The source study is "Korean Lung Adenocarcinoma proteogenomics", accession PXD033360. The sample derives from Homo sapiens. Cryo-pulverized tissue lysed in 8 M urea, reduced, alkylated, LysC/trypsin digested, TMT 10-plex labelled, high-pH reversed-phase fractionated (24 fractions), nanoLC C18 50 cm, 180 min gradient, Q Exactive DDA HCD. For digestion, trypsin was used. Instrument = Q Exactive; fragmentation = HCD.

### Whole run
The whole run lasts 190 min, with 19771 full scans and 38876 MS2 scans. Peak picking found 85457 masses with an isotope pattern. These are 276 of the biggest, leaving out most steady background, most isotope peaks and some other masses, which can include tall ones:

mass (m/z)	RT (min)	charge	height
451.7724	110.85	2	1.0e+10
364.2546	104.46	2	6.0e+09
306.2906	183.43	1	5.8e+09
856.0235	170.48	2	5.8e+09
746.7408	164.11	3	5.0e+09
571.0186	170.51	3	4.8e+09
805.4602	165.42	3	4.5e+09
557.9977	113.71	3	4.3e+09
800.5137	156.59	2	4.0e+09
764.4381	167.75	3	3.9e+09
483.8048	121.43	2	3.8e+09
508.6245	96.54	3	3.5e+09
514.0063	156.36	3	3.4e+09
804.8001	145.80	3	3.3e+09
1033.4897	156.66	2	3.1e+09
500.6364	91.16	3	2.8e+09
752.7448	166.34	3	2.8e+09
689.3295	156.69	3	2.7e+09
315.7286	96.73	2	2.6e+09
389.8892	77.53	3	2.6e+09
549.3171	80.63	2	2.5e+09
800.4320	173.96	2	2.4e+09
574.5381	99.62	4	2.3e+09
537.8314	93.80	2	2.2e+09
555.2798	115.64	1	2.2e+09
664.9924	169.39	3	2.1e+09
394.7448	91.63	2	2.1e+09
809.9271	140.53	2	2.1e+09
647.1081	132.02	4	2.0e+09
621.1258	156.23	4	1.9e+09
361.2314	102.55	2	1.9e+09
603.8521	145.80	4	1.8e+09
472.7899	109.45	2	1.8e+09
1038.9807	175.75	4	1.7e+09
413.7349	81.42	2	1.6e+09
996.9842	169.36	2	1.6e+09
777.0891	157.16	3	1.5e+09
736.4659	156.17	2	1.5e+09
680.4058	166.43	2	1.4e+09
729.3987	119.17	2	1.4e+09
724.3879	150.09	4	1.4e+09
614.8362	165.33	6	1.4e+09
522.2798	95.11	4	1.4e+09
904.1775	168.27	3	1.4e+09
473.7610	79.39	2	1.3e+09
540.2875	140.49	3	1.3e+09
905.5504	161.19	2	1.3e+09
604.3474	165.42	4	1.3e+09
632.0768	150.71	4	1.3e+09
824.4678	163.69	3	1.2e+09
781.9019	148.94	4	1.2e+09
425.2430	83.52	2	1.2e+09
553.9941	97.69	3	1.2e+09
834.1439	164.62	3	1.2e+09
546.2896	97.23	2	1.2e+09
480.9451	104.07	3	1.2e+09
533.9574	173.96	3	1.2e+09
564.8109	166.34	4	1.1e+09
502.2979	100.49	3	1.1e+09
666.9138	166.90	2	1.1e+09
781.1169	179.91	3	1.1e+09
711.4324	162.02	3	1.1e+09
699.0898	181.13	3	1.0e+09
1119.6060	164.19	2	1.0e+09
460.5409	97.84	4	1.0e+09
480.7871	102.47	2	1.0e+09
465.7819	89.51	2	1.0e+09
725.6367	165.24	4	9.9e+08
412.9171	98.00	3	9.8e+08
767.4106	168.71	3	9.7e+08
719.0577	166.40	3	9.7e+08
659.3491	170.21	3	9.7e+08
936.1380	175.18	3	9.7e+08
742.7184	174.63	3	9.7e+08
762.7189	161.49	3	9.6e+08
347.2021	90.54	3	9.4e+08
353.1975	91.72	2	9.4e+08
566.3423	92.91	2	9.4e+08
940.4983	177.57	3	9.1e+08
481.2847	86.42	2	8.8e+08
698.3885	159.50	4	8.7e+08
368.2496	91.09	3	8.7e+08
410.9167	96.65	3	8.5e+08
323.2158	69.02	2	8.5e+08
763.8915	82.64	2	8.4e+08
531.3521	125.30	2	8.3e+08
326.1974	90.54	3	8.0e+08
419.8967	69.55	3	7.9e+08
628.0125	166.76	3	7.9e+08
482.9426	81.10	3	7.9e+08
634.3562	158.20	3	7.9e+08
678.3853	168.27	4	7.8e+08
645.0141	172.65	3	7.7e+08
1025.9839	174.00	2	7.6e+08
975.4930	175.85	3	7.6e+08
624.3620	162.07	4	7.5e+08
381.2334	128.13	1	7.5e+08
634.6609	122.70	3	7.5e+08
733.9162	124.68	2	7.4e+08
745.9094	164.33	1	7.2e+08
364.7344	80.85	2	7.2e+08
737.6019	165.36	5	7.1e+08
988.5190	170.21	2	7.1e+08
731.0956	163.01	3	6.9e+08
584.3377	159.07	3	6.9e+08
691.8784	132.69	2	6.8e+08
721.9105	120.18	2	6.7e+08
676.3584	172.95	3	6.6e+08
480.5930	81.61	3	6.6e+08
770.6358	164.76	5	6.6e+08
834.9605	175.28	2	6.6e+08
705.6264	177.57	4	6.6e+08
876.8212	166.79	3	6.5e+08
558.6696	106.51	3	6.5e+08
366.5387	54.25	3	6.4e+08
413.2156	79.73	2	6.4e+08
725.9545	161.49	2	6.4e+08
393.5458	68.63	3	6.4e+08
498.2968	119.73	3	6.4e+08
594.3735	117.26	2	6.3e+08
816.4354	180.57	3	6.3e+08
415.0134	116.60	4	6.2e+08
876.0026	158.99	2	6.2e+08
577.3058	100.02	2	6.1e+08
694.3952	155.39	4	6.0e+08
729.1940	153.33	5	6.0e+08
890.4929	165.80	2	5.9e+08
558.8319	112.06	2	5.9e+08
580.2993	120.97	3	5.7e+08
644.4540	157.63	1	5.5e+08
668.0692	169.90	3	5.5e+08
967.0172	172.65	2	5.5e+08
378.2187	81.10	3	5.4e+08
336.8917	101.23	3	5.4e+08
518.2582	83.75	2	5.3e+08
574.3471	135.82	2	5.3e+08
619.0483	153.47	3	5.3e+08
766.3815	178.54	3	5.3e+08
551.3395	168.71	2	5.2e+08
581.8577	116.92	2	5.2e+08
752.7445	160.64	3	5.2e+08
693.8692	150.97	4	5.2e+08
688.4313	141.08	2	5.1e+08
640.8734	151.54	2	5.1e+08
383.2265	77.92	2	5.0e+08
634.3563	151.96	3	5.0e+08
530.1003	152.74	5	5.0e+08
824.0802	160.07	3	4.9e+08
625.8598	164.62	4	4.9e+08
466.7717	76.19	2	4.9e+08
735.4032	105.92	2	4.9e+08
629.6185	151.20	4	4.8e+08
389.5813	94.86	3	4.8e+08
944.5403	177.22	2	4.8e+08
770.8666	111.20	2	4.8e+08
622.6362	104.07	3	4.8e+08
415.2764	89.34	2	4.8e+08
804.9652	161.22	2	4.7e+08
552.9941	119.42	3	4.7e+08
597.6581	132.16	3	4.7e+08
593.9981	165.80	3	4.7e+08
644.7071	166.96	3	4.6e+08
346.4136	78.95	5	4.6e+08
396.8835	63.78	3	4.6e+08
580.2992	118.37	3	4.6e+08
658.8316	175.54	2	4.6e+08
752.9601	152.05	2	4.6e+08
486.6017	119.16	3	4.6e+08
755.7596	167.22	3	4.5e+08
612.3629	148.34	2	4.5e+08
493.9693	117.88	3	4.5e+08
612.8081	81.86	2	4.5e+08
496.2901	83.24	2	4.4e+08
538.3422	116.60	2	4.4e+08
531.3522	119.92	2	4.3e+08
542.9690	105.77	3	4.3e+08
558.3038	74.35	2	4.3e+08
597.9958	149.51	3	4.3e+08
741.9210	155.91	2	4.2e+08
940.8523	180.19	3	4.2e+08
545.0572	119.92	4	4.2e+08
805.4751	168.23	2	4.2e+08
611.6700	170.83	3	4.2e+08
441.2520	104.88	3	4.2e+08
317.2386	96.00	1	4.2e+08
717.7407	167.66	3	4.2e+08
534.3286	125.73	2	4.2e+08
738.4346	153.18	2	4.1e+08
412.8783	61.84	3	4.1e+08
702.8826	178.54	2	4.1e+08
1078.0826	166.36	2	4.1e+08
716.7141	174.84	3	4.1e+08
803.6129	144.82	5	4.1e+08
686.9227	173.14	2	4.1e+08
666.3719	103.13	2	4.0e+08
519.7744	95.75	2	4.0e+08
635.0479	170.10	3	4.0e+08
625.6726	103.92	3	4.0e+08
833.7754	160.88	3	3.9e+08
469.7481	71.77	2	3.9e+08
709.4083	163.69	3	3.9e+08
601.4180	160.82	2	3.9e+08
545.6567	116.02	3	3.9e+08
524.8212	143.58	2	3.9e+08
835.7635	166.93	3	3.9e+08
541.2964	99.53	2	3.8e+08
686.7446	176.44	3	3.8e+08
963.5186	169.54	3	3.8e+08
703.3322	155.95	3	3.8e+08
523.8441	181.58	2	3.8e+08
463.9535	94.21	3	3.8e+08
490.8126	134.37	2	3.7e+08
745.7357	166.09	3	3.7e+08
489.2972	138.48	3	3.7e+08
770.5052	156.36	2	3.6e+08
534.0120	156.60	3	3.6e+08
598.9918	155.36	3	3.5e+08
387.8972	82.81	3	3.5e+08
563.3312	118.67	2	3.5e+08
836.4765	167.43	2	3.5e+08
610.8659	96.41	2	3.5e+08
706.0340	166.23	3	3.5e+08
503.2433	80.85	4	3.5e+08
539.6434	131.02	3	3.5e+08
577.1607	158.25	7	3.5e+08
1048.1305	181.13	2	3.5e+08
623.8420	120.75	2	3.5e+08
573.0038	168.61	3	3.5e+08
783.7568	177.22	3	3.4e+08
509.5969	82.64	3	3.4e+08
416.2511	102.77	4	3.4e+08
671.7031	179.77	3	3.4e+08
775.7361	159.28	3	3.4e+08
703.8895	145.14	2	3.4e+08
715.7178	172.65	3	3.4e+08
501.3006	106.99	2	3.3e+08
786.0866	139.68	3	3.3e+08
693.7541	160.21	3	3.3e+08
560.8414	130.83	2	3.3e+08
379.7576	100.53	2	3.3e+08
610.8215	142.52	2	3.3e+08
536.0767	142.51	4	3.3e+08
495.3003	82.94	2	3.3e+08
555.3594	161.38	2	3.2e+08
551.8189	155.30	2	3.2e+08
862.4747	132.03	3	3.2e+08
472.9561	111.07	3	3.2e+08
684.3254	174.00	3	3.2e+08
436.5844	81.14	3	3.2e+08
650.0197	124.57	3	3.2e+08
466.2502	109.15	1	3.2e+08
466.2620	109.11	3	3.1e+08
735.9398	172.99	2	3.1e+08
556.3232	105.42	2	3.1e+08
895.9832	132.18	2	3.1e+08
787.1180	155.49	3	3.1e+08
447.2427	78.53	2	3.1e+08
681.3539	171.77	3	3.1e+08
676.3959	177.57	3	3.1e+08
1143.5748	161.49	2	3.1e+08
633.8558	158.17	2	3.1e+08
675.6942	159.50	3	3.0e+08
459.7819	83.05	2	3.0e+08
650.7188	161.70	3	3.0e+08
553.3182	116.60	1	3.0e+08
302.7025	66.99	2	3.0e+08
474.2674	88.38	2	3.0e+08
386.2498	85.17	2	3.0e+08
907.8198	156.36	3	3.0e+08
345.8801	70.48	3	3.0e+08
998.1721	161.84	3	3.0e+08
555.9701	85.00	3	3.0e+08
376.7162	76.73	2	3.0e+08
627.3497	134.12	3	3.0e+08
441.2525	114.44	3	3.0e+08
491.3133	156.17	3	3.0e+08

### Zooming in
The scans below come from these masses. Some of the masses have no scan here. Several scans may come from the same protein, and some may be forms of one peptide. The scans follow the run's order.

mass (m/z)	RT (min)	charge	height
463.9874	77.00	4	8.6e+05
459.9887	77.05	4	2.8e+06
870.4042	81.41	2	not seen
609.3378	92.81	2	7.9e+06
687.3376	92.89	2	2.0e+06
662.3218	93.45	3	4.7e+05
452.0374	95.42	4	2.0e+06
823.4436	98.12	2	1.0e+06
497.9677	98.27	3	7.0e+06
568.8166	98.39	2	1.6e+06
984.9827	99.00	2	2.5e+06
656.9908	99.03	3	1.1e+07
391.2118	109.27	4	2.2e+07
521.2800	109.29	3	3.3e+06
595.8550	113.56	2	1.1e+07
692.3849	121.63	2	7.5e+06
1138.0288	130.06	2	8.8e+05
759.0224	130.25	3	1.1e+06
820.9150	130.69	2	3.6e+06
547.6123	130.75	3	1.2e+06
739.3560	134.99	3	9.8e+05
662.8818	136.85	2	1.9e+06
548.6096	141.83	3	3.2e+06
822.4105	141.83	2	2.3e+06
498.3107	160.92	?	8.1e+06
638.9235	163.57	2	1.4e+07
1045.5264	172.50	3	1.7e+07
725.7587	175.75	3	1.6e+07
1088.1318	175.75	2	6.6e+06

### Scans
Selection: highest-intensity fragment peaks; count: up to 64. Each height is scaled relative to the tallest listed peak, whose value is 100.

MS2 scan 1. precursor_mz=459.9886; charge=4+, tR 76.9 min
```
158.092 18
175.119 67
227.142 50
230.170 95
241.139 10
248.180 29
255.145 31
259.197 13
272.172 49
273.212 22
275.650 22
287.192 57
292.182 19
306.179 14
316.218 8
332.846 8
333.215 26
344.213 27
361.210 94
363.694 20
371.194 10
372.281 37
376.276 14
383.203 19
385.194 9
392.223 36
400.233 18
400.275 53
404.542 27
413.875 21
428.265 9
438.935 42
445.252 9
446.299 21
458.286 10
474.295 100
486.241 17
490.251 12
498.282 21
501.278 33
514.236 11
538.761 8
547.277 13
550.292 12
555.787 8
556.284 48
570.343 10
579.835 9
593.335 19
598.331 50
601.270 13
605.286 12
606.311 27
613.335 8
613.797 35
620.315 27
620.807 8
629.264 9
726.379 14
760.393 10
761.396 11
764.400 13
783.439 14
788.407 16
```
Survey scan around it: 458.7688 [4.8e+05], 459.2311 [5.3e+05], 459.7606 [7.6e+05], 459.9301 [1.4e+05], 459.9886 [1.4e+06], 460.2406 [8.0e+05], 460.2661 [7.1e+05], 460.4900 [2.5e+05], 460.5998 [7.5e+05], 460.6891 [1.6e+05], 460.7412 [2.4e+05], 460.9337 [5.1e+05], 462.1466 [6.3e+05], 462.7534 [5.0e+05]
Peptide candidates:
* (tmt)-MLHDNRNEPTQPR - 0.99
Source protein: PDZ and LIM domain protein 3 (PDLIM3, Q53GG5)
Fragment assignments: {"b2+": 474.295, "tag ion": 230.170, "b1+": 361.210, "y1+": 175.119, "y5+": 598.331, "y2+": 272.172, "y9++": 556.284, "y10++": 613.797, "y4+": 501.278, "y2-NH3+": 255.145, "b8++": 620.315, "a1+": 333.215, "a2+": 446.299, "b8+++": 413.875, "b4++": 363.694, "y3-NH3+": 383.203, "y1-NH3+": 158.092, "y3+": 400.233, "b4+": 726.379, "b3++": 306.179, "b7-NH3++": 547.277, "y10-NH3++": 605.286, "b6-NH3++": 490.251, "internal NRNE": 514.236, "y9+++": 371.194, "internal NRN": 385.194, "b7++": 555.787, "b6+++": 332.846}

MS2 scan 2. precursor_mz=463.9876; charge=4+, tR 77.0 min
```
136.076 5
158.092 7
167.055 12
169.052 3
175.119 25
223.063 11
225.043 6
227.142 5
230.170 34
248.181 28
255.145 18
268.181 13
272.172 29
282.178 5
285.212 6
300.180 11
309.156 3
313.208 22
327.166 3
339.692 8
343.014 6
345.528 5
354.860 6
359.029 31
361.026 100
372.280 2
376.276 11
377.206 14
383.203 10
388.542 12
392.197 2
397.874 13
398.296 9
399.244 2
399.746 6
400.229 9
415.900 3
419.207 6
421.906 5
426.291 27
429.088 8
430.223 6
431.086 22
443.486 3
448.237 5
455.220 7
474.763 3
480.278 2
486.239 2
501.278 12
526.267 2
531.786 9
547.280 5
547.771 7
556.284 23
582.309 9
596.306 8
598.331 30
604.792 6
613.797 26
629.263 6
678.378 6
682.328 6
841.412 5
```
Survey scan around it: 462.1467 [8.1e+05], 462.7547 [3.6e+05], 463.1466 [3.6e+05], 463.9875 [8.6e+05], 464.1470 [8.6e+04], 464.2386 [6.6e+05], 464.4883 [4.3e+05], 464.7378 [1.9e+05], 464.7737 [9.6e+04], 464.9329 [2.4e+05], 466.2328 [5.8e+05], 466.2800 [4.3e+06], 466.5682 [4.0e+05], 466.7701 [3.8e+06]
Compared with scan 1, this peptide measures about 16.00 Da heavier. Recurring here: that scan's y1+, y2+, y3+, y4+, y5+, y9++ and y10++. Moved by the same mass, divided by the ion's charge: scan 1's b1+ to 377.206, b8+++ to 419.207.
Peptide candidates:
* (tmt)-M(ox)LHDNRNEPTQPR - 0.99
Source protein: PDZ and LIM domain protein 3 (PDLIM3, Q53GG5)
Fragment assignments: {"tag ion": 230.170, "y5+": 598.331, "y2+": 272.172, "b2-CH4SO+": 426.291, "y10++": 613.797, "y1+": 175.119, "y9++": 556.284, "y2-NH3+": 255.145, "b1+": 377.206, "y4+": 501.278, "y3-NH3+": 383.203, "y3+": 400.229, "y1-NH3+": 158.092, "y11+++": 455.220, "y9-NH3++": 547.771, "y11++": 682.328, "b8+++": 419.207, "b4-CH4SO+": 678.378, "y10-H2O++": 604.792, "y7+": 841.412, "y9-H2O++": 547.280, "internal PTQ-H2O": 309.156, "internal PTQ": 327.166}

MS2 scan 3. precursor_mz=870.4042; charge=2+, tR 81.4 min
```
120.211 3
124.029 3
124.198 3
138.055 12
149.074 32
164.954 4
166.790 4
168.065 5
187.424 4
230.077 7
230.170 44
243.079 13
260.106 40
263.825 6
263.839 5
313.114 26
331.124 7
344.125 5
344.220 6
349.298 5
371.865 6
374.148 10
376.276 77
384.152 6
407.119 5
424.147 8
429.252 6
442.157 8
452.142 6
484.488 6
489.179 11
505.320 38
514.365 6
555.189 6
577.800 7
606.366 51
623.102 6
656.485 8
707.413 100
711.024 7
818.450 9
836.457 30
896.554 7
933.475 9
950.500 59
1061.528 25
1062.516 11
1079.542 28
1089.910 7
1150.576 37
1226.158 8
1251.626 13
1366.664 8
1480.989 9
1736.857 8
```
Peptide candidates:
* MQNDTAENETTEK(tmt) - 0.99
Source protein: Caldesmon (CALD1, Q05682)
Fragment assignments: {"y4+": 707.413, "y1+": 376.276, "y6+": 950.500, "y3+": 606.366, "tag ion": 230.170, "b2+": 260.106, "y2+": 505.320, "y8+": 1150.576, "y5+": 836.457, "y7+": 1079.542, "internal NDT-H2O": 313.114, "y7-H2O+": 1061.528, "b2-NH3+": 243.079, "y9+": 1251.626, "y7-NH3+": 1062.516, "b4+": 489.179, "b3+": 374.148, "y5-H2O+": 818.450, "y6-NH3+": 933.475, "y10+": 1366.664, "internal NDT": 331.124, "internal ND": 230.077}

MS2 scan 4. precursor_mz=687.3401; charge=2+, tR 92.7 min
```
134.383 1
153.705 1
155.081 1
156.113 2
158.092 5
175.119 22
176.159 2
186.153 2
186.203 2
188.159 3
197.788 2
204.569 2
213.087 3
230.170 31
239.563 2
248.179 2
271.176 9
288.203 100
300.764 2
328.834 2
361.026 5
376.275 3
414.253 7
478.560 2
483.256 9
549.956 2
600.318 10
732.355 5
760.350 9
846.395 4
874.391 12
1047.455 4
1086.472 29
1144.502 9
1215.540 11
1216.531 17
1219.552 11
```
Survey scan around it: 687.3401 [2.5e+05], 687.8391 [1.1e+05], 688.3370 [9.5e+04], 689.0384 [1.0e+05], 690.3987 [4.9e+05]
Peptide candidates: none found

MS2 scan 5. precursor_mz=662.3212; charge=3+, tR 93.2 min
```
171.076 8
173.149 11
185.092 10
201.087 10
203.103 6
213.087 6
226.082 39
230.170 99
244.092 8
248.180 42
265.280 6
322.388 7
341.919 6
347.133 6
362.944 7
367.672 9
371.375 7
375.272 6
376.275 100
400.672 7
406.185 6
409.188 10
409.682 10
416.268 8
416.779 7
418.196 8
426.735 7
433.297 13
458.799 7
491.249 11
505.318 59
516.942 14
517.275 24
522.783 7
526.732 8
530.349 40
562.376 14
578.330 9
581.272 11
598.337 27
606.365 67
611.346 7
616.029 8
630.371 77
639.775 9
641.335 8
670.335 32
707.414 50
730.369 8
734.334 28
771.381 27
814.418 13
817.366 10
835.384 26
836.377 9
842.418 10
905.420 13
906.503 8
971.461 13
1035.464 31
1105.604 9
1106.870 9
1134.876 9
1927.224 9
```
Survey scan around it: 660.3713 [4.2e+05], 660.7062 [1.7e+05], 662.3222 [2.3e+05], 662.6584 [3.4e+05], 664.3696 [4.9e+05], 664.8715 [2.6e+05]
Relative to scan 3, this peptide measures about 245.15 Da heavier. Shared peaks include scan 3's y1+, y2+, y3+ and y4+. Shifted by that mass: scan 3's b4+ to 734.334.
Peptide candidates:
* (tmt)-M(ox)QNDTAENETTEK(tmt) - 0.99
Source protein: Caldesmon (CALD1, Q05682)
Fragment assignments: {"y1+": 376.275, "tag ion": 230.170, "y3+": 606.365, "y2+": 505.318, "y4+": 707.414, "b4-CH4SO+": 670.335, "b7+": 1035.464, "b4+": 734.334, "b5-CH4SO+": 771.381, "b5+": 835.384, "b7-CH4SO+": 971.461, "b5-H2O+": 817.366, "b6-CH4SO+": 842.418}

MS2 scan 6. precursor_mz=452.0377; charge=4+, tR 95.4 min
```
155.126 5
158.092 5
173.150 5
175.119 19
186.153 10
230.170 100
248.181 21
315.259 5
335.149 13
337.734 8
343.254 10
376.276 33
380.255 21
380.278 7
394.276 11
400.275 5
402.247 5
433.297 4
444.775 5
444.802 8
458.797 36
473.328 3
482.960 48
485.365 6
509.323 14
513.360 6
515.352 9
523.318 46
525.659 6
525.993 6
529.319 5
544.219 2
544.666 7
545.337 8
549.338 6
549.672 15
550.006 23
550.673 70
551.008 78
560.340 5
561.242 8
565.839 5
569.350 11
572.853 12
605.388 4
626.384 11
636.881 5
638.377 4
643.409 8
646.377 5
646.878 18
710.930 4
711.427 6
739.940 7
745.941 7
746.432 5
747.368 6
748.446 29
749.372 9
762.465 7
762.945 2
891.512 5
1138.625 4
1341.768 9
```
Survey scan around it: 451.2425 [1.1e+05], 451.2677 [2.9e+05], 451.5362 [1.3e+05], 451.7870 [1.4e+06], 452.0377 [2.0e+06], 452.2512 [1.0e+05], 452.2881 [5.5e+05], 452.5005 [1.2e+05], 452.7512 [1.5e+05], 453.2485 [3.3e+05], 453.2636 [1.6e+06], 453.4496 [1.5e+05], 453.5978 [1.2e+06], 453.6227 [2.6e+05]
Peptide candidates:
* (tmt)-SK(tmt)LEEVQRK(tmt) as its M+1 isotope - 0.99
Source protein: Interferon-induced protein 44 (IFI44, Q8TCB0)
Fragment assignments: {"tag ion": 230.170, "b5++": 523.318, "b4++": 458.797, "y1+": 376.276, "y4++": 380.255, "b6++": 572.853, "b3++": 394.276, "y2-NH3+": 515.352, "y3-NH3+": 643.409, "b2++": 337.734, "b7++": 636.881, "y7++": 565.839, "y5++": 444.775}

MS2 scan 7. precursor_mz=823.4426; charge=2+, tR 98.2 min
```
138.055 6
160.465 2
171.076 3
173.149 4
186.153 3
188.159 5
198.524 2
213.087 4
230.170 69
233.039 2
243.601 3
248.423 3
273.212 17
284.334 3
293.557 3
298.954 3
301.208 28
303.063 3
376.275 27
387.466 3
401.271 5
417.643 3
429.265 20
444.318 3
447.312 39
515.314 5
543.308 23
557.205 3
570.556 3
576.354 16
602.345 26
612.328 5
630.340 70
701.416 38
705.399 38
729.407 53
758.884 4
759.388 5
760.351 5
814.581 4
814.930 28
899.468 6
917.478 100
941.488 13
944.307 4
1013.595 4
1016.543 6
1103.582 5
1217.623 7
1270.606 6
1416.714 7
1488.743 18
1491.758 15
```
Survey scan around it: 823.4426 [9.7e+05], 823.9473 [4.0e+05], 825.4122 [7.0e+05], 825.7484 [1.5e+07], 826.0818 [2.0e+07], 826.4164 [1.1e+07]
Peptide candidates:
* (tmt)-AQNSVPDEEAK(tmt) - 0.99
Source protein: Caldesmon (CALD1, Q05682)
Fragment assignments: {"y6+": 917.478, "b4+": 630.340, "tag ion": 230.170, "b5+": 729.407, "y2+": 447.312, "a5+": 701.416, "y4+": 705.399, "parent-NH3++": 814.930, "b1+": 301.208, "y1+": 376.275, "a4+": 602.345, "b3+": 543.308, "b2+": 429.265, "a1+": 273.212, "y3+": 576.354, "b7+": 941.488, "y9+": 1217.623, "y7+": 1016.543, "b10+": 1270.606, "y6-H2O+": 899.468, "b4-H2O+": 612.328, "a2+": 401.271, "a3+": 515.314, "y8+": 1103.582, "internal PD": 213.087}

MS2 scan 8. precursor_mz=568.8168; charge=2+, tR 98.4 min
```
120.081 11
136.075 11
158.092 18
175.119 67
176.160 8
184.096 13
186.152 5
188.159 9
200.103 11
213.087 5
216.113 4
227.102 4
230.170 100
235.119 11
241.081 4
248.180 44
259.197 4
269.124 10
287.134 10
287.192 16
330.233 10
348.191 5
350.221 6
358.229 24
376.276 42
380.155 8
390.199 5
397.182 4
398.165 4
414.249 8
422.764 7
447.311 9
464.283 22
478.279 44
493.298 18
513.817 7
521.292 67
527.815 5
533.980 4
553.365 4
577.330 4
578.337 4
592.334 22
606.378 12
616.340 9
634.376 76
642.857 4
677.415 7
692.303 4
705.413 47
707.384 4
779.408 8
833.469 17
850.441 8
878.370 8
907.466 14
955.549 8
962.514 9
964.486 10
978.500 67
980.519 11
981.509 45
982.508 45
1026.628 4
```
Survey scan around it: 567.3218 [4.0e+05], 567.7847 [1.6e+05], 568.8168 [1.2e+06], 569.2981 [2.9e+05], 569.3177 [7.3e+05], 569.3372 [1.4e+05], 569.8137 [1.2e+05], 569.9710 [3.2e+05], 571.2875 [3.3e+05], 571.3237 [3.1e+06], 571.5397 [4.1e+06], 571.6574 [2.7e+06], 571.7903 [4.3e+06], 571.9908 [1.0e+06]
Peptide candidates:
* (tmt)-GAYLAQER - 0.99
Source protein: Proline dehydrogenase 1, mitochondrial (PRODH, O43272)
Fragment assignments: {"tag ion": 230.170, "b4+": 634.376, "b3+": 521.292, "y1+": 175.119, "b5+": 705.413, "b2+": 358.229, "y1-NH3+": 158.092, "a3+": 493.298, "b6+": 833.469, "b1+": 287.192, "a4+": 606.378, "immonium Y": 136.075, "a2+": 330.233, "y2-NH3+": 287.134, "y5+": 616.340, "b7+": 962.514, "y7+": 850.441, "y6+": 779.408, "a5+": 677.415, "internal AYL": 348.191, "a1+": 259.197}

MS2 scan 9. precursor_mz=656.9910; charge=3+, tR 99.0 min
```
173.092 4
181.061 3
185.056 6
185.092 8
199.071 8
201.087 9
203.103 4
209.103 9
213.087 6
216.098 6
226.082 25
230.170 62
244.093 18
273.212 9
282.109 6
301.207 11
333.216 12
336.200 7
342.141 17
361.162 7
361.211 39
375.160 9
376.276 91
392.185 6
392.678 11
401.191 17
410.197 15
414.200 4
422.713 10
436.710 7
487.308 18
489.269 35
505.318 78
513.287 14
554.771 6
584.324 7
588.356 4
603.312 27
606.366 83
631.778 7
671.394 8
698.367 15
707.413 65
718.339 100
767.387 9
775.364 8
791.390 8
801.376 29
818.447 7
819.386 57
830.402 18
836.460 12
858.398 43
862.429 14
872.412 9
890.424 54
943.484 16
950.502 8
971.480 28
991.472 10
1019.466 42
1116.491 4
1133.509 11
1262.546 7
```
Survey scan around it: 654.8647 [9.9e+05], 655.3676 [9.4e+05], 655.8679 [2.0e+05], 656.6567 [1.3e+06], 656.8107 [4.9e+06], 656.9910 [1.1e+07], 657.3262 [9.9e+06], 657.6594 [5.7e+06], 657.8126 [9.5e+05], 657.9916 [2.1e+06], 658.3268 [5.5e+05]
Relative to scan 3, the neutral mass is about 229.16 Da heavier. The peaks in common include that scan's y1+, y2+, y3+, y4+, y5+ and y6+. Moved by the same mass: that scan's b2+ to 489.269, b3+ to 603.312, b4+ to 718.339.
Peptide candidates:
* (tmt)-MQNDTAENETTEK(tmt) - 0.99
Source protein: Caldesmon (CALD1, Q05682)
Fragment assignments: {"b4+": 718.339, "y1+": 376.276, "y3+": 606.366, "y2+": 505.318, "y4+": 707.413, "tag ion": 230.170, "b5+": 819.386, "b6+": 890.424, "b7+": 1019.466, "b1+": 361.211, "b2+": 489.269, "b5-H2O+": 801.376, "b3+": 603.312, "internal EN-H2O": 226.082, "internal EN": 244.093, "y2-H2O+": 487.308, "a6+": 862.429, "a1+": 333.216, "y5+": 836.460, "b8+": 1133.509, "a7+": 991.472, "internal AE": 201.087, "b6-H2O+": 872.412, "y6+": 950.502, "a5+": 791.390, "internal TT-H2O": 185.092, "y5-H2O+": 818.447, "b9+": 1262.546, "internal EN-CO": 216.098, "b8-NH3+": 1116.491, "y3-H2O+": 588.356, "internal TT": 203.103, "internal TA": 173.092}

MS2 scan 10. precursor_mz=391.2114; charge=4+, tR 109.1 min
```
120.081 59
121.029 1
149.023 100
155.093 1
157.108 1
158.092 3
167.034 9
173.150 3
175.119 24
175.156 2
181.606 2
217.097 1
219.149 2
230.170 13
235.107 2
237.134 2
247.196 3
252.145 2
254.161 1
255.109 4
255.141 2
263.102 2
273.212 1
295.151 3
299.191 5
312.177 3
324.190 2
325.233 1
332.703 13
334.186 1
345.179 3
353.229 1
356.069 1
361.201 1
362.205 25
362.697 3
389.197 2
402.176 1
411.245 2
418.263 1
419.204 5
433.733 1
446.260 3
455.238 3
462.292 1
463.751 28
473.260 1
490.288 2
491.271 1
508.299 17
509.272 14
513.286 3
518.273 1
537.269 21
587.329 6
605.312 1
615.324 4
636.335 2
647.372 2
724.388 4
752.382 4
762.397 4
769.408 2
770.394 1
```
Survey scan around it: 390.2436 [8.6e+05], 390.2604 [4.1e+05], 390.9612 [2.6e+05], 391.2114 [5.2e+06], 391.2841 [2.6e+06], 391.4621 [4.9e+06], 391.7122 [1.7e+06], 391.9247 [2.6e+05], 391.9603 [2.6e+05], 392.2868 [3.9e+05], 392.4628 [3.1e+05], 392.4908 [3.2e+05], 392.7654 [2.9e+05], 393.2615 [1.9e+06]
Peptide candidates:
* (tmt)-C(cam)FVFDRPVHR - 0.99
Source protein: Guanylate-binding protein 1 (GBP1, P32455)
Fragment assignments: {"immonium F": 120.081, "y7++": 463.751, "a1+": 362.205, "y1+": 175.119, "b2+": 537.269, "y4+": 508.299, "a2+": 509.272, "y5++": 332.703, "tag ion": 230.170, "internal FDR": 419.204, "y6-NH3+": 762.397, "y8++": 513.286, "y1-NH3+": 158.092, "y2-NH3+": 295.151, "y2+": 312.177, "y7-NH3++": 455.238, "y4-H2O+": 490.288, "y5-NH3++": 324.190, "internal FD": 263.102, "y5-NH3+": 647.372, "internal VH": 237.134, "internal FD-CO": 235.107, "y3+": 411.245, "b3+": 636.335, "y4-NH3+": 491.271, "y1-H2O+": 157.108, "internal RPV": 353.229, "internal RP": 254.161, "internal PVH": 334.186, "internal VFDR": 518.273}

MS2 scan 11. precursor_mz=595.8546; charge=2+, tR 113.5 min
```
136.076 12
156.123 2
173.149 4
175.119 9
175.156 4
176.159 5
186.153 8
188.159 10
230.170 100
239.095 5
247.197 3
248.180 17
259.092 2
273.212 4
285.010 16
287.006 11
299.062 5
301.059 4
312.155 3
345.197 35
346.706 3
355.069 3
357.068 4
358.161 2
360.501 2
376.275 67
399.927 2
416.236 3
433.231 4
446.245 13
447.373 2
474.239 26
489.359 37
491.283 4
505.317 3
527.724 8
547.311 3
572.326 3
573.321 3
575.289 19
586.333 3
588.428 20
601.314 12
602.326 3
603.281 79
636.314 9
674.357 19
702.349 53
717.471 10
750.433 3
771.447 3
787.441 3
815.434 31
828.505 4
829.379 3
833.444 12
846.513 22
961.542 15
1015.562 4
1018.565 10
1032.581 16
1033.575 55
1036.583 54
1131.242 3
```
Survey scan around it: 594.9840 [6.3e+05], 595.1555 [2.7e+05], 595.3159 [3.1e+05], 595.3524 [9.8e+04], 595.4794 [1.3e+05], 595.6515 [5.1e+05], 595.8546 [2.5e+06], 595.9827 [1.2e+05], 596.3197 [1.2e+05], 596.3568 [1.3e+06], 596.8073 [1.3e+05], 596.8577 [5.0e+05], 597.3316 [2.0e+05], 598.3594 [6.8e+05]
Peptide candidates: unknown

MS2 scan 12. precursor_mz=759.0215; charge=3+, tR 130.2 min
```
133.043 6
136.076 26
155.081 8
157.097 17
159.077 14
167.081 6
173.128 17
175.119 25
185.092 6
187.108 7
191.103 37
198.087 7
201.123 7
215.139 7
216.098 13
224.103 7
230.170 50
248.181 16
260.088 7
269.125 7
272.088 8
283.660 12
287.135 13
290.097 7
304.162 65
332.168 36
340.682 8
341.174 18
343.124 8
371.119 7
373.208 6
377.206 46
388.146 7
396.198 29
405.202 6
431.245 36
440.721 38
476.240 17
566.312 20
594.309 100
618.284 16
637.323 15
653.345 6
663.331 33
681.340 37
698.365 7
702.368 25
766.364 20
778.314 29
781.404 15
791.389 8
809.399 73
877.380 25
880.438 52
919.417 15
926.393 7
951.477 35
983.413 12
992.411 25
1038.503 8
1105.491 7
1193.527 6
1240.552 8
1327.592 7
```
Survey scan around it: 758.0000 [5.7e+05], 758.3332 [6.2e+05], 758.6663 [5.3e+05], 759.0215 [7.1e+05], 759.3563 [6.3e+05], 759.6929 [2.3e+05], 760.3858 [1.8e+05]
Peptide candidates:
* (tmt)-GGSYSQAASSN(deam)SAQGSDVSLTA - 0.85
Source protein: Putative HLA class I histocompatibility antigen, alpha chain H (HLA-H, P01893)
Fragment assignments: {"b4+": 594.309, "b6+": 809.399, "b7+": 880.438, "tag ion": 230.170, "y2+": 191.103, "b5+": 681.340, "b3+": 431.245, "b8+": 951.477, "b5-H2O+": 663.331, "immonium Y": 136.076, "a4+": 566.312, "a6+": 781.404, "internal SQA": 287.135, "b11+": 1240.552, "internal SSN(deam)-H2O": 272.088, "b9+": 1038.503, "b6-H2O+": 791.389, "internal GSD": 260.088, "internal SSN(deam)": 290.097, "b12+": 1327.592, "internal SQA-H2O": 269.125, "internal QGSD": 388.146, "a5+": 653.345, "y4-H2O+": 373.208}

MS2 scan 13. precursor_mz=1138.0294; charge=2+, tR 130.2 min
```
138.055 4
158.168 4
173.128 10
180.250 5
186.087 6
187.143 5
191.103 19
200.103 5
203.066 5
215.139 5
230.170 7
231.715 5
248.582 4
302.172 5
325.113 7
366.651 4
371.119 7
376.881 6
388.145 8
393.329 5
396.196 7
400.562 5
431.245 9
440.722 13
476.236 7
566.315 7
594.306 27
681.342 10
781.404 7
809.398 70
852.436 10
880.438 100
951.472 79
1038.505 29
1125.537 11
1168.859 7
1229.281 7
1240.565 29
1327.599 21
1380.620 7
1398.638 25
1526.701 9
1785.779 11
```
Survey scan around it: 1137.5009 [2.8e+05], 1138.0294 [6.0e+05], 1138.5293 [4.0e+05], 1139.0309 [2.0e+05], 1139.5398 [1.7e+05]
The same neutral mass as scan 12, at another charge and at about the same time. Recurring here: scan 12's b5+, b6+, b7+, b8+, b9+, b11+, b12+ and y2+.
Peptide candidates:
* (tmt)-GGSYSQAASSN(deam)SAQGSDVSLTA - 0.99
Source protein: Putative HLA class I histocompatibility antigen, alpha chain H (HLA-H, P01893)
Fragment assignments: {"b7+": 880.438, "b8+": 951.472, "b6+": 809.398, "b9+": 1038.505, "b11+": 1240.565, "b4+": 594.306, "b13+": 1398.638, "b12+": 1327.599, "y2+": 191.103, "b10+": 1125.537, "b17+": 1785.779, "b5+": 681.342, "b14+": 1526.701, "b3+": 431.245, "internal QGSD": 388.145, "b13-H2O+": 1380.620, "a4+": 566.315, "tag ion": 230.170, "a6+": 781.404, "internal QG": 186.087, "internal QA": 200.103, "internal SLT": 302.172, "internal SN(deam)": 203.066, "internal LT": 215.139, "internal LT-CO": 187.143}

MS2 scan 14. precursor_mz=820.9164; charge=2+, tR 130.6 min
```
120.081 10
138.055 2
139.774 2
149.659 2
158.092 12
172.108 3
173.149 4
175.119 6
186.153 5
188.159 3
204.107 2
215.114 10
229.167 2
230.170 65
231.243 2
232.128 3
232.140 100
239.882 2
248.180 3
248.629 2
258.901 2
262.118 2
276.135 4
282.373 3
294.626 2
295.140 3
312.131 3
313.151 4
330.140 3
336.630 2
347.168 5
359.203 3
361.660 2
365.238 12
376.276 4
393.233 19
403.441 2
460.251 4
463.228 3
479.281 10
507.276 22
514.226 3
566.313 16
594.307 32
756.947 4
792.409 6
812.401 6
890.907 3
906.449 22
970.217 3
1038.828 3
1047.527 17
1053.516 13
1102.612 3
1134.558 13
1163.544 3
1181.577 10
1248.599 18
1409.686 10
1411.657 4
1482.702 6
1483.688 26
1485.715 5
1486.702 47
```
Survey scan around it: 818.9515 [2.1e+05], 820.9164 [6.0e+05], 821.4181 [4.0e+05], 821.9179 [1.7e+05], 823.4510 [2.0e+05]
Peptide candidates:
* (tmt)-YNSPTNFQIDGR - 0.99
Source protein: Interferon-induced protein 44 (IFI44, Q8TCB0)
Fragment assignments: {"y2+": 232.140, "tag ion": 230.170, "b3+": 594.307, "b2+": 507.276, "b6+": 906.449, "b1+": 393.233, "y11+": 1248.599, "y9+": 1047.527, "a3+": 566.313, "y10+": 1134.558, "b7+": 1053.516, "a1+": 365.238, "y1-NH3+": 158.092, "b8+": 1181.577, "b10+": 1409.686, "y2-NH3+": 215.114, "a2+": 479.281, "immonium F": 120.081, "y1+": 175.119, "parent-NH3++": 812.401, "b5+": 792.409, "y3+": 347.168, "internal PTN": 313.151, "internal FQ": 276.135, "y4+": 460.251, "internal PTN-H2O": 295.140, "y3-NH3+": 330.140, "internal NF": 262.118}

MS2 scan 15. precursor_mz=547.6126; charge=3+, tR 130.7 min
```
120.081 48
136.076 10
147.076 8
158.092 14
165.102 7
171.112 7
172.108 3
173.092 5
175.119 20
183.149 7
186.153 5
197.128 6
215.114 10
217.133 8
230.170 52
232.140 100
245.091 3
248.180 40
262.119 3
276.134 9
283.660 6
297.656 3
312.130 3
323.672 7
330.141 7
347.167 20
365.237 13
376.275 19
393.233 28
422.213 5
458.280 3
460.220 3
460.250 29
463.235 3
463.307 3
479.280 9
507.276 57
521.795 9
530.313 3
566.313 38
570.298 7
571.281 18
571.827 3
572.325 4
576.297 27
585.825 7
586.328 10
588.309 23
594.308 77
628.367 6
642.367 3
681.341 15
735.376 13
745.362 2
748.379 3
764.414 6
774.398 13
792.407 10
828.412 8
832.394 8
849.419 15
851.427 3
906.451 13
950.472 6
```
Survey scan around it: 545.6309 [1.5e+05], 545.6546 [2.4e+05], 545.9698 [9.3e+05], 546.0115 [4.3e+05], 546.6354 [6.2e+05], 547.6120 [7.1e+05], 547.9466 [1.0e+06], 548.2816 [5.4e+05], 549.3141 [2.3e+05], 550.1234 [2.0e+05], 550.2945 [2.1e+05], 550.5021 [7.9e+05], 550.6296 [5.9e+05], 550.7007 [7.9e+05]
The same neutral mass as scan 14, at another charge and at about the same time. Recurring here: that scan's b2+, b3+, b5+, b6+, y1+, y2+, y3+ and y4+.
Peptide candidates:
* (tmt)-YNSPTNFQIDGR - 0.99
Source protein: Interferon-induced protein 44 (IFI44, Q8TCB0)
Fragment assignments: {"y2+": 232.140, "b3+": 594.308, "b2+": 507.276, "tag ion": 230.170, "immonium F": 120.081, "a3+": 566.313, "y4+": 460.250, "b1+": 393.233, "b3-H2O+": 576.297, "y5+": 588.309, "y3+": 347.167, "y1+": 175.119, "y5-NH3+": 571.281, "y7+": 849.419, "y1-NH3+": 158.092, "a1+": 365.237, "y6+": 735.376, "b6+": 906.451, "b5-H2O+": 774.398, "b5+": 792.407, "y2-NH3+": 215.114, "immonium Y": 136.076, "a2+": 479.280, "internal FQ": 276.134, "y7-NH3+": 832.394, "y3-NH3+": 330.141, "y5-H2O+": 570.298, "a5+": 764.414, "y8+": 950.472, "internal PTNF": 460.220, "internal NF": 262.119}

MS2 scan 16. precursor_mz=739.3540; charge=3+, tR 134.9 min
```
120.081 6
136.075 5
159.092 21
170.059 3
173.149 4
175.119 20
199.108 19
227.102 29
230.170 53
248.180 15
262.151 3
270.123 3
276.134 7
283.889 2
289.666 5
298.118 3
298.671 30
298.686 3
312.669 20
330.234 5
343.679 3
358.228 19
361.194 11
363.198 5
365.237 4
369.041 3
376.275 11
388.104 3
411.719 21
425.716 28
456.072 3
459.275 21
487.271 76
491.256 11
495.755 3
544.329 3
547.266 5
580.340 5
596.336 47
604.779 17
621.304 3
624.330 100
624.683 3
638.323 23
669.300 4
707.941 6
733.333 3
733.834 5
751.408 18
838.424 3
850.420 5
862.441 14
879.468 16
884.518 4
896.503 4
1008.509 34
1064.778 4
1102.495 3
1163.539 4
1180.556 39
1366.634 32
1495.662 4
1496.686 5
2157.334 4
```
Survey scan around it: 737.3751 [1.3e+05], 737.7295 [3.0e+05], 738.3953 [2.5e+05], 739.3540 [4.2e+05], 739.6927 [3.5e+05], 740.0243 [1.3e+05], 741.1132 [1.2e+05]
Peptide candidates:
* (tmt)-QEHPEWGDEQLFQTSR - 0.99
Source protein: Prostaglandin G/H synthase 2 (PTGS2, P35354)
Fragment assignments: {"b3+": 624.330, "b2+": 487.271, "tag ion": 230.170, "a3+": 596.336, "y10+": 1180.556, "y8+": 1008.509, "y11+": 1366.634, "internal PE": 227.102, "b5++": 425.716, "y5+": 638.323, "immonium W": 159.092, "a2+": 459.275, "b3++": 312.669, "y1+": 175.119, "b1+": 358.228, "internal PE-CO": 199.108, "y6+": 751.408, "b8++": 604.779, "y7+": 879.468, "y7-NH3+": 862.441, "y4+": 491.256, "b4++": 361.194, "internal FQ": 276.134, "immonium F": 120.081, "b10++ 13C": 733.834, "b5+": 850.420, "b7++": 547.266, "a1+": 330.234, "y3+": 363.198, "y10-NH3+": 1163.539, "b9++": 669.300, "b10++": 733.333, "y5-NH3+": 621.304, "y2+": 262.151, "y8-H2O++": 495.755}

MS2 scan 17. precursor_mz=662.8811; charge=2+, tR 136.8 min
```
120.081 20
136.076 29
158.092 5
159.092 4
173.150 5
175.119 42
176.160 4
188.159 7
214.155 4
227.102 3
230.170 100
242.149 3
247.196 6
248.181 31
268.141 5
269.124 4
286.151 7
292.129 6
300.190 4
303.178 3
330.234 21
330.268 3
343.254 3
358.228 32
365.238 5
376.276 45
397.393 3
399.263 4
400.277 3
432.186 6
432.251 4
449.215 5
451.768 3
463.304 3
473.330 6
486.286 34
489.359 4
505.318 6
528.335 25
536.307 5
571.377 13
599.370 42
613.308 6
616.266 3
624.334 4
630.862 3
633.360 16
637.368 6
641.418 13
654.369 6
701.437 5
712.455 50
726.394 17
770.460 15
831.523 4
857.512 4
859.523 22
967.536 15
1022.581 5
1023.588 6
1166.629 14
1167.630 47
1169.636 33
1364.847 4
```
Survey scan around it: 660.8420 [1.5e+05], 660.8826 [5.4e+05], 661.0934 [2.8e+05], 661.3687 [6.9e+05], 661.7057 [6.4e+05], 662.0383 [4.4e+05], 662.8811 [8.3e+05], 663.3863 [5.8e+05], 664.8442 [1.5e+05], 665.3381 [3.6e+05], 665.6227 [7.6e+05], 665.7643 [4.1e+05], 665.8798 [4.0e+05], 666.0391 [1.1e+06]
Peptide candidates:
* (tmt)-QQILFYQR - 0.99
Source protein: Sorting nexin-33 (SNX33, Q8WV41)
Fragment assignments: {"tag ion": 230.170, "b4+": 712.455, "b3+": 599.370, "y1+": 175.119, "b2+": 486.286, "b1+": 358.228, "immonium Y": 136.076, "b5+": 859.523, "a1+": 330.234, "immonium F": 120.081, "y5+": 726.394, "y7+": 967.536, "a3+": 571.377, "y2-NH3+": 286.151, "internal YQ": 292.129, "y4+": 613.308, "parent-NH3++": 654.369, "b6+ 13C": 1023.588, "b6+": 1022.581, "y3-NH3+": 449.215, "y1-NH3+": 158.092, "internal QI-CO": 214.155, "a5+": 831.523, "y2+": 303.178, "internal QI": 242.149}

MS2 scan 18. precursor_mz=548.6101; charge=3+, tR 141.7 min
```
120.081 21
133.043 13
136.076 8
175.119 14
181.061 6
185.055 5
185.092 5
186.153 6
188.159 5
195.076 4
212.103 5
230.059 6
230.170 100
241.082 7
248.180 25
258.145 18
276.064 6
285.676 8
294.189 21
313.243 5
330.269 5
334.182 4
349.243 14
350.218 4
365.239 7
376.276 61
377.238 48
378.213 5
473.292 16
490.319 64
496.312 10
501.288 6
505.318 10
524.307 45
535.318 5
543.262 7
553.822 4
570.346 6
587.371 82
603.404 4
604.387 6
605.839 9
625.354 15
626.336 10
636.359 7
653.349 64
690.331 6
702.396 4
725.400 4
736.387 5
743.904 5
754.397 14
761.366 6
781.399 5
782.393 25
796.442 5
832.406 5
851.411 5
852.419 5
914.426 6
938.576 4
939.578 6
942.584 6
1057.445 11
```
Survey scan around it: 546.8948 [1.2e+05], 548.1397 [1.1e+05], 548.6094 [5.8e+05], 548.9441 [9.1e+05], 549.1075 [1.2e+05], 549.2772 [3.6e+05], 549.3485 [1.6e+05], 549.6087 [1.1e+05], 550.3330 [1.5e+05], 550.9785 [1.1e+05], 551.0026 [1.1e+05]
Peptide candidates:
* (tmt)-FFEEC(cam)DPNK(tmt) - 0.99
Source protein: SPARC-like protein 1 (SPARCL1, Q14515)
Fragment assignments: {"tag ion": 230.170, "y3+": 587.371, "b3+": 653.349, "y2+": 490.319, "y1+": 376.276, "b1+": 377.238, "b2+": 524.307, "b4+": 782.393, "y3++": 294.189, "immonium F": 120.081, "y2-NH3+": 473.292, "a3+": 625.354, "a1+": 349.243, "a4+": 754.397, "immonium C(cam)": 133.043, "b6+": 1057.445, "a2+": 496.312, "y3-NH3++": 285.676, "internal C(cam)D": 276.064, "y3-NH3+": 570.346, "internal PN": 212.103, "y4+": 702.396}

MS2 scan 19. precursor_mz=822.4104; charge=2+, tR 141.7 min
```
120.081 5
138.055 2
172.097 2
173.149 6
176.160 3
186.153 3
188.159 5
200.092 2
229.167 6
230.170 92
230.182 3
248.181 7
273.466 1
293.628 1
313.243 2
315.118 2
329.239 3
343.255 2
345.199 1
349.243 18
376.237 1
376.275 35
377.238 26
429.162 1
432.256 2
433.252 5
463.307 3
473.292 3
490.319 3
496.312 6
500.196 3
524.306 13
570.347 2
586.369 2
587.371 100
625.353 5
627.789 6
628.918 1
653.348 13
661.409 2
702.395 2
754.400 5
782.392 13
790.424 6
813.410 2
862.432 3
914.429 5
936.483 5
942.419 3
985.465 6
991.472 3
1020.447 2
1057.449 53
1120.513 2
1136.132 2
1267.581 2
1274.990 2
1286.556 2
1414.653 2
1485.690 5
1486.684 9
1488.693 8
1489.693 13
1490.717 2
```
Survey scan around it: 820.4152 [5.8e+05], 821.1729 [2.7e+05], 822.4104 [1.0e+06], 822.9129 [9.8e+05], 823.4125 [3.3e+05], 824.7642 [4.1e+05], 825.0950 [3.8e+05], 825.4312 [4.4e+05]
Same neutral mass as scan 18, at another charge and at about the same time. Shared peaks include that scan's b2+, b3+, b4+, b6+, y1+, y2+, y3+ and y4+.
Peptide candidates:
* (tmt)-FFEEC(cam)DPNK(tmt) - 0.99
Source protein: SPARC-like protein 1 (SPARCL1, Q14515)
Fragment assignments: {"y3+": 587.371, "tag ion": 230.170, "b6+": 1057.449, "y1+": 376.275, "b1+": 377.238, "a1+": 349.243, "b2+": 524.306, "b4+": 782.392, "b3+": 653.348, "a2+": 496.312, "a4+": 754.400, "a3+": 625.353, "immonium F": 120.081, "a5+": 914.429, "y2-NH3+": 473.292, "y6+": 991.472, "y2+": 490.319, "b5+": 942.419, "y5+": 862.432, "y3-NH3+": 570.347, "y4+": 702.395, "y7+": 1120.513, "y8+": 1267.581, "parent-H2O++": 813.410}

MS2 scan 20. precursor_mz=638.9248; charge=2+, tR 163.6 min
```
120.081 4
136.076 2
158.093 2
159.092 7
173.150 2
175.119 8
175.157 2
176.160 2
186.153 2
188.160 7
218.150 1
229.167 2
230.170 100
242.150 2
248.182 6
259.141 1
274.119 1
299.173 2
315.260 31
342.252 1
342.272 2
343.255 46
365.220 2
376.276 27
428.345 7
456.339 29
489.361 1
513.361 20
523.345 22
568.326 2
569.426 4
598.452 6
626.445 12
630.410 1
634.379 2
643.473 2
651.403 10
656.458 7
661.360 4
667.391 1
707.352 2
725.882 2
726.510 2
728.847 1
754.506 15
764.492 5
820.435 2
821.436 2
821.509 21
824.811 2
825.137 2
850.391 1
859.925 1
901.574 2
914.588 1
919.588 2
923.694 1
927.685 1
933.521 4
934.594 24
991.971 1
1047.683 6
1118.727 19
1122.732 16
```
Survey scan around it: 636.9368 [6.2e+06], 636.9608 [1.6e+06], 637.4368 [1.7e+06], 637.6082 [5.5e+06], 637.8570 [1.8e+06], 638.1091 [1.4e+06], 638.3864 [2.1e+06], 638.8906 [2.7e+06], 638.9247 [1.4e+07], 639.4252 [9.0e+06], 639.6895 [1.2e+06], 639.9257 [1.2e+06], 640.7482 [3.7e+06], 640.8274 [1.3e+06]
Peptide candidates:
* (tmt)-ILGLQFK(tmt) - 0.99
Source protein: Neutrophil cytosol factor 2 (NCF2, P19878)
Fragment assignments: {"tag ion": 230.170, "b1+": 343.255, "a1+": 315.260, "b2+": 456.339, "y1+": 376.276, "y6+": 934.594, "y2+": 523.345, "y5+": 821.509, "b3+": 513.361, "b5+": 754.506, "b4+": 626.445, "y3+": 651.403, "a2+": 428.345, "a4+": 598.452, "y4+": 764.492, "immonium F": 120.081, "y3-NH3+": 634.379, "b6+": 901.574, "internal LQ": 242.150, "a5+": 726.510, "internal GLQ": 299.173, "parent-NH3++": 630.410}

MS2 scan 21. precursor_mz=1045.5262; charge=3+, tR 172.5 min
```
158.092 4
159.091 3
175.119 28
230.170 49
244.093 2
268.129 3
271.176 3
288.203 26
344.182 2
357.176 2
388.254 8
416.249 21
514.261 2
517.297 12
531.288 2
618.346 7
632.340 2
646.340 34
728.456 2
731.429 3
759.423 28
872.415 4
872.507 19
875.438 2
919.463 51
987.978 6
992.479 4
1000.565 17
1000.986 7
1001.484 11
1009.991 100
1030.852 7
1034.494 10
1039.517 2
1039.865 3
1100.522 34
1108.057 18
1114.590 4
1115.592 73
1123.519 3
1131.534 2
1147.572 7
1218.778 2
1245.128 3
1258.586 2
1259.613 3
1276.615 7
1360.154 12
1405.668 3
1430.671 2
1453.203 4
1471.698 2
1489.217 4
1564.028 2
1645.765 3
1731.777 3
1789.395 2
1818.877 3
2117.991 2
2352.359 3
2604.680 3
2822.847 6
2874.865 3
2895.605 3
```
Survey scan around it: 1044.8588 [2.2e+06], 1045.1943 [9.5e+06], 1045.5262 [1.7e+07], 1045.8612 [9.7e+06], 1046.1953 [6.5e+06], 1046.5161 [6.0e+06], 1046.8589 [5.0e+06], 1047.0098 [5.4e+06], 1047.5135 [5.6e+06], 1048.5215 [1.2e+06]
Peptide candidates:
* (tmt)-WTELLQDPSTATREEIDWTTNELR as its M+1 isotope - 0.99
Source protein: Syntaxin-6 (STX6, O43752)
Fragment assignments: {"y17++": 1009.991, "b7+": 1115.592, "y7+": 919.463, "tag ion": 230.170, "b3+": 646.340, "y1+": 175.119, "b4+": 759.423, "y2+": 288.203, "b1+": 416.249, "b5+": 872.507, "b17++": 1108.057, "b6+": 1000.565, "b2+": 517.297, "y17-NH3++": 1001.484, "y8+": 1034.494, "a1+": 388.254, "y10+": 1276.615, "a3+": 618.346, "y9+": 1147.572, "y17-H2O++": 1000.986, "y1-NH3+": 158.092, "y11+": 1405.668, "a4+": 731.429, "immonium W": 159.091, "y2-NH3+": 271.176, "y4+": 531.288, "parent-NH3+++": 1039.517, "internal LQD": 357.176, "y5+": 632.340, "internal TEL": 344.182, "y4-NH3+": 514.261, "internal QD": 244.093, "y19++": 1131.534}

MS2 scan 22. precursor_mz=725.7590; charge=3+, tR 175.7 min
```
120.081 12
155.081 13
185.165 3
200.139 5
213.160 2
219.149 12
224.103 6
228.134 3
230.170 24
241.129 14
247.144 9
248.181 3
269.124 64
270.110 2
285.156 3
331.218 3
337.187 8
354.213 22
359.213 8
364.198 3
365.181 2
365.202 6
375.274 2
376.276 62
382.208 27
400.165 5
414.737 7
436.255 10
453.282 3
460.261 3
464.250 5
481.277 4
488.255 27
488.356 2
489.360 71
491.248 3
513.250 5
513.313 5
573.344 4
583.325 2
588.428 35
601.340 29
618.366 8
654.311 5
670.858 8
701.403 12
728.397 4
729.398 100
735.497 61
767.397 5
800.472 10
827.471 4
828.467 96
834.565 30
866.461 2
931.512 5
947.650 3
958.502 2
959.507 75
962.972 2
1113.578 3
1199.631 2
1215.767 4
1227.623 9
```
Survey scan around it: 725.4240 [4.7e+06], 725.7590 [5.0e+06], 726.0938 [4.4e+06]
Peptide candidates:
* (tmt)-EELQVMPGNIVFVLK(tmt) as its M+1 isotope - 0.99
Source protein: Neutrophil cytosol factor 2 (NCF2, P19878)
Fragment assignments: {"b4+": 729.398, "b5+": 828.467, "b6+": 959.507, "y2+": 489.360, "internal PGN": 269.124, "y1+": 376.276, "y4+": 735.497, "y3+": 588.428, "y5+": 834.565, "b3+": 601.340, "b2+": 488.255, "internal PGNI": 382.208, "tag ion": 230.170, "internal PG": 155.081, "immonium F": 120.081, "a4+": 701.403, "internal VF-CO": 219.149, "a5+": 800.472, "b9+": 1227.623, "internal VF": 247.144, "b1+": 359.213, "a6+": 931.512, "internal MPGN": 400.165, "internal QV-CO": 200.139, "a3+": 573.344, "y9+": 1215.767, "internal PGNIV": 481.277, "internal QV": 228.134, "a2+": 460.261, "b8+": 1113.578, "y6+": 947.650, "internal IV-CO": 185.165, "a1+": 331.218, "internal GNI": 285.156, "internal IV": 213.160, "b3-H2O+": 583.325, "a9+": 1199.631}

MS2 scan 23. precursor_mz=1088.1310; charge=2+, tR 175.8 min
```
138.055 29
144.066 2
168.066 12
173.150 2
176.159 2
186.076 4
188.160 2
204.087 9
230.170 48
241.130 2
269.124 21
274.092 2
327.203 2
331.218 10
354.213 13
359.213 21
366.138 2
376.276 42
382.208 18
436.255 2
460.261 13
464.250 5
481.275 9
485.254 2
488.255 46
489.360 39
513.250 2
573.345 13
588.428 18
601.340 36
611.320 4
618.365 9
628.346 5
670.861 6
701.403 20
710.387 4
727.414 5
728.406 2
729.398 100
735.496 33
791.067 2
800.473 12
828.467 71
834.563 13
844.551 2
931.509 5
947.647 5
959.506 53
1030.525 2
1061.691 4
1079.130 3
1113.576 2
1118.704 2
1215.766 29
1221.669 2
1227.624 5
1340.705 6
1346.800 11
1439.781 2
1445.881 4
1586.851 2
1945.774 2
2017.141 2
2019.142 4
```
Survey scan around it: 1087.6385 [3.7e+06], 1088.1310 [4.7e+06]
Peptide candidates:
* (tmt)-EELQVMPGNIVFVLK(tmt) as its M+1 isotope - 0.90
Source protein: Neutrophil cytosol factor 2 (NCF2, P19878)
Fragment assignments: {"b4+": 729.398, "b5+": 828.467, "b6+": 959.506, "tag ion": 230.170, "b2+": 488.255, "y1+": 376.276, "y2+": 489.360, "b3+": 601.340, "y4+": 735.496, "y9+": 1215.766, "internal PGN": 269.124, "b1+": 359.213, "a4+": 701.403, "y3+": 588.428, "internal PGNI": 382.208, "a2+": 460.261, "a3+": 573.345, "y5+": 834.563, "a5+": 800.473, "y10+": 1346.800, "a1+": 331.218, "internal PGNIV": 481.275, "b10+": 1340.705, "internal PGNIVF": 628.346, "a6+": 931.509, "y6+": 947.647, "b9+": 1227.624, "y7+": 1061.691, "y11+": 1445.881, "parent-NH3++": 1079.130, "b12+": 1586.851, "internal NIV": 327.203, "b11+": 1439.781, "y8+": 1118.704, "b8+": 1113.576}

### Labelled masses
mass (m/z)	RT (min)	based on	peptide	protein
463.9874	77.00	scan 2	(tmt)-M(ox)LHDNRNEPTQPR	PDLIM3
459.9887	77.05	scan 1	(tmt)-MLHDNRNEPTQPR	PDLIM3
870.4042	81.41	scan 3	MQNDTAENETTEK(tmt)	CALD1
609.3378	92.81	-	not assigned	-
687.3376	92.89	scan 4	not assigned	-
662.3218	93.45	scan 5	(tmt)-M(ox)QNDTAENETTEK(tmt)	CALD1
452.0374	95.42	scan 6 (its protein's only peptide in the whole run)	(tmt)-SK(tmt)LEEVQRK(tmt) as its M+1 isotope	IFI44 (rests on one peptide)
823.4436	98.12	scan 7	(tmt)-AQNSVPDEEAK(tmt)	CALD1
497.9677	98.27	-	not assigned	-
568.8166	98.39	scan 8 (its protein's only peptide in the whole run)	(tmt)-GAYLAQER	PRODH (rests on one peptide)
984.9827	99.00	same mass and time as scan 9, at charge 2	(tmt)-MQNDTAENETTEK(tmt)	CALD1
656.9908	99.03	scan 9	(tmt)-MQNDTAENETTEK(tmt)	CALD1
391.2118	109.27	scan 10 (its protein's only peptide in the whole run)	(tmt)-C(cam)FVFDRPVHR	GBP1 (rests on one peptide)
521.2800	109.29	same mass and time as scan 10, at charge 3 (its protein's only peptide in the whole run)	(tmt)-C(cam)FVFDRPVHR	GBP1 (rests on one peptide)
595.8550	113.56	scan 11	not assigned	-
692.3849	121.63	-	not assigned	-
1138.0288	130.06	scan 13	(tmt)-GGSYSQAASSN(deam)SAQGSDVSLTA	HLA-H
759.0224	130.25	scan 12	(tmt)-GGSYSQAASSN(deam)SAQGSDVSLTA	HLA-H
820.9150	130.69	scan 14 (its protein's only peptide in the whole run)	(tmt)-YNSPTNFQIDGR	IFI44 (rests on one peptide)
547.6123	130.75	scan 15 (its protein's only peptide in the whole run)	(tmt)-YNSPTNFQIDGR	IFI44 (rests on one peptide)
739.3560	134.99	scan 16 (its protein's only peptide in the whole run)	(tmt)-QEHPEWGDEQLFQTSR	PTGS2 (rests on one peptide)
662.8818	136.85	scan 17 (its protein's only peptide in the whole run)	(tmt)-QQILFYQR	SNX33 (rests on one peptide)
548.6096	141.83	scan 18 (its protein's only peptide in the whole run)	(tmt)-FFEEC(cam)DPNK(tmt)	SPARCL1 (rests on one peptide)
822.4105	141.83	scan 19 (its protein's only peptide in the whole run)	(tmt)-FFEEC(cam)DPNK(tmt)	SPARCL1 (rests on one peptide)
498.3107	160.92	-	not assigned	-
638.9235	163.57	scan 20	(tmt)-ILGLQFK(tmt)	NCF2
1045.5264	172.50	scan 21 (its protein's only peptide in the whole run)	(tmt)-WTELLQDPSTATREEIDWTTNELR as its M+1 isotope	STX6 (rests on one peptide)
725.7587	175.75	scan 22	(tmt)-EELQVMPGNIVFVLK(tmt) as its M+1 isotope	NCF2
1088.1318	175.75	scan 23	(tmt)-EELQVMPGNIVFVLK(tmt) as its M+1 isotope	NCF2

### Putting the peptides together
- Scans 3, 5, 7 and 9: 2 peptides of Caldesmon (CALD1, Q05682). These scans cover residues 70-80 and 137-149 of its 793 residues.
- Scans 6, 14 and 15: 2 peptides of Interferon-induced protein 44 (IFI44, Q8TCB0). These scans cover residues 108-119 and 370-378 of its 444 residues.
- Scans 20, 22 and 23: 2 peptides of Neutrophil cytosol factor 2 (NCF2, P19878). These scans cover residues 111-117 and 257-271 of its 526 residues.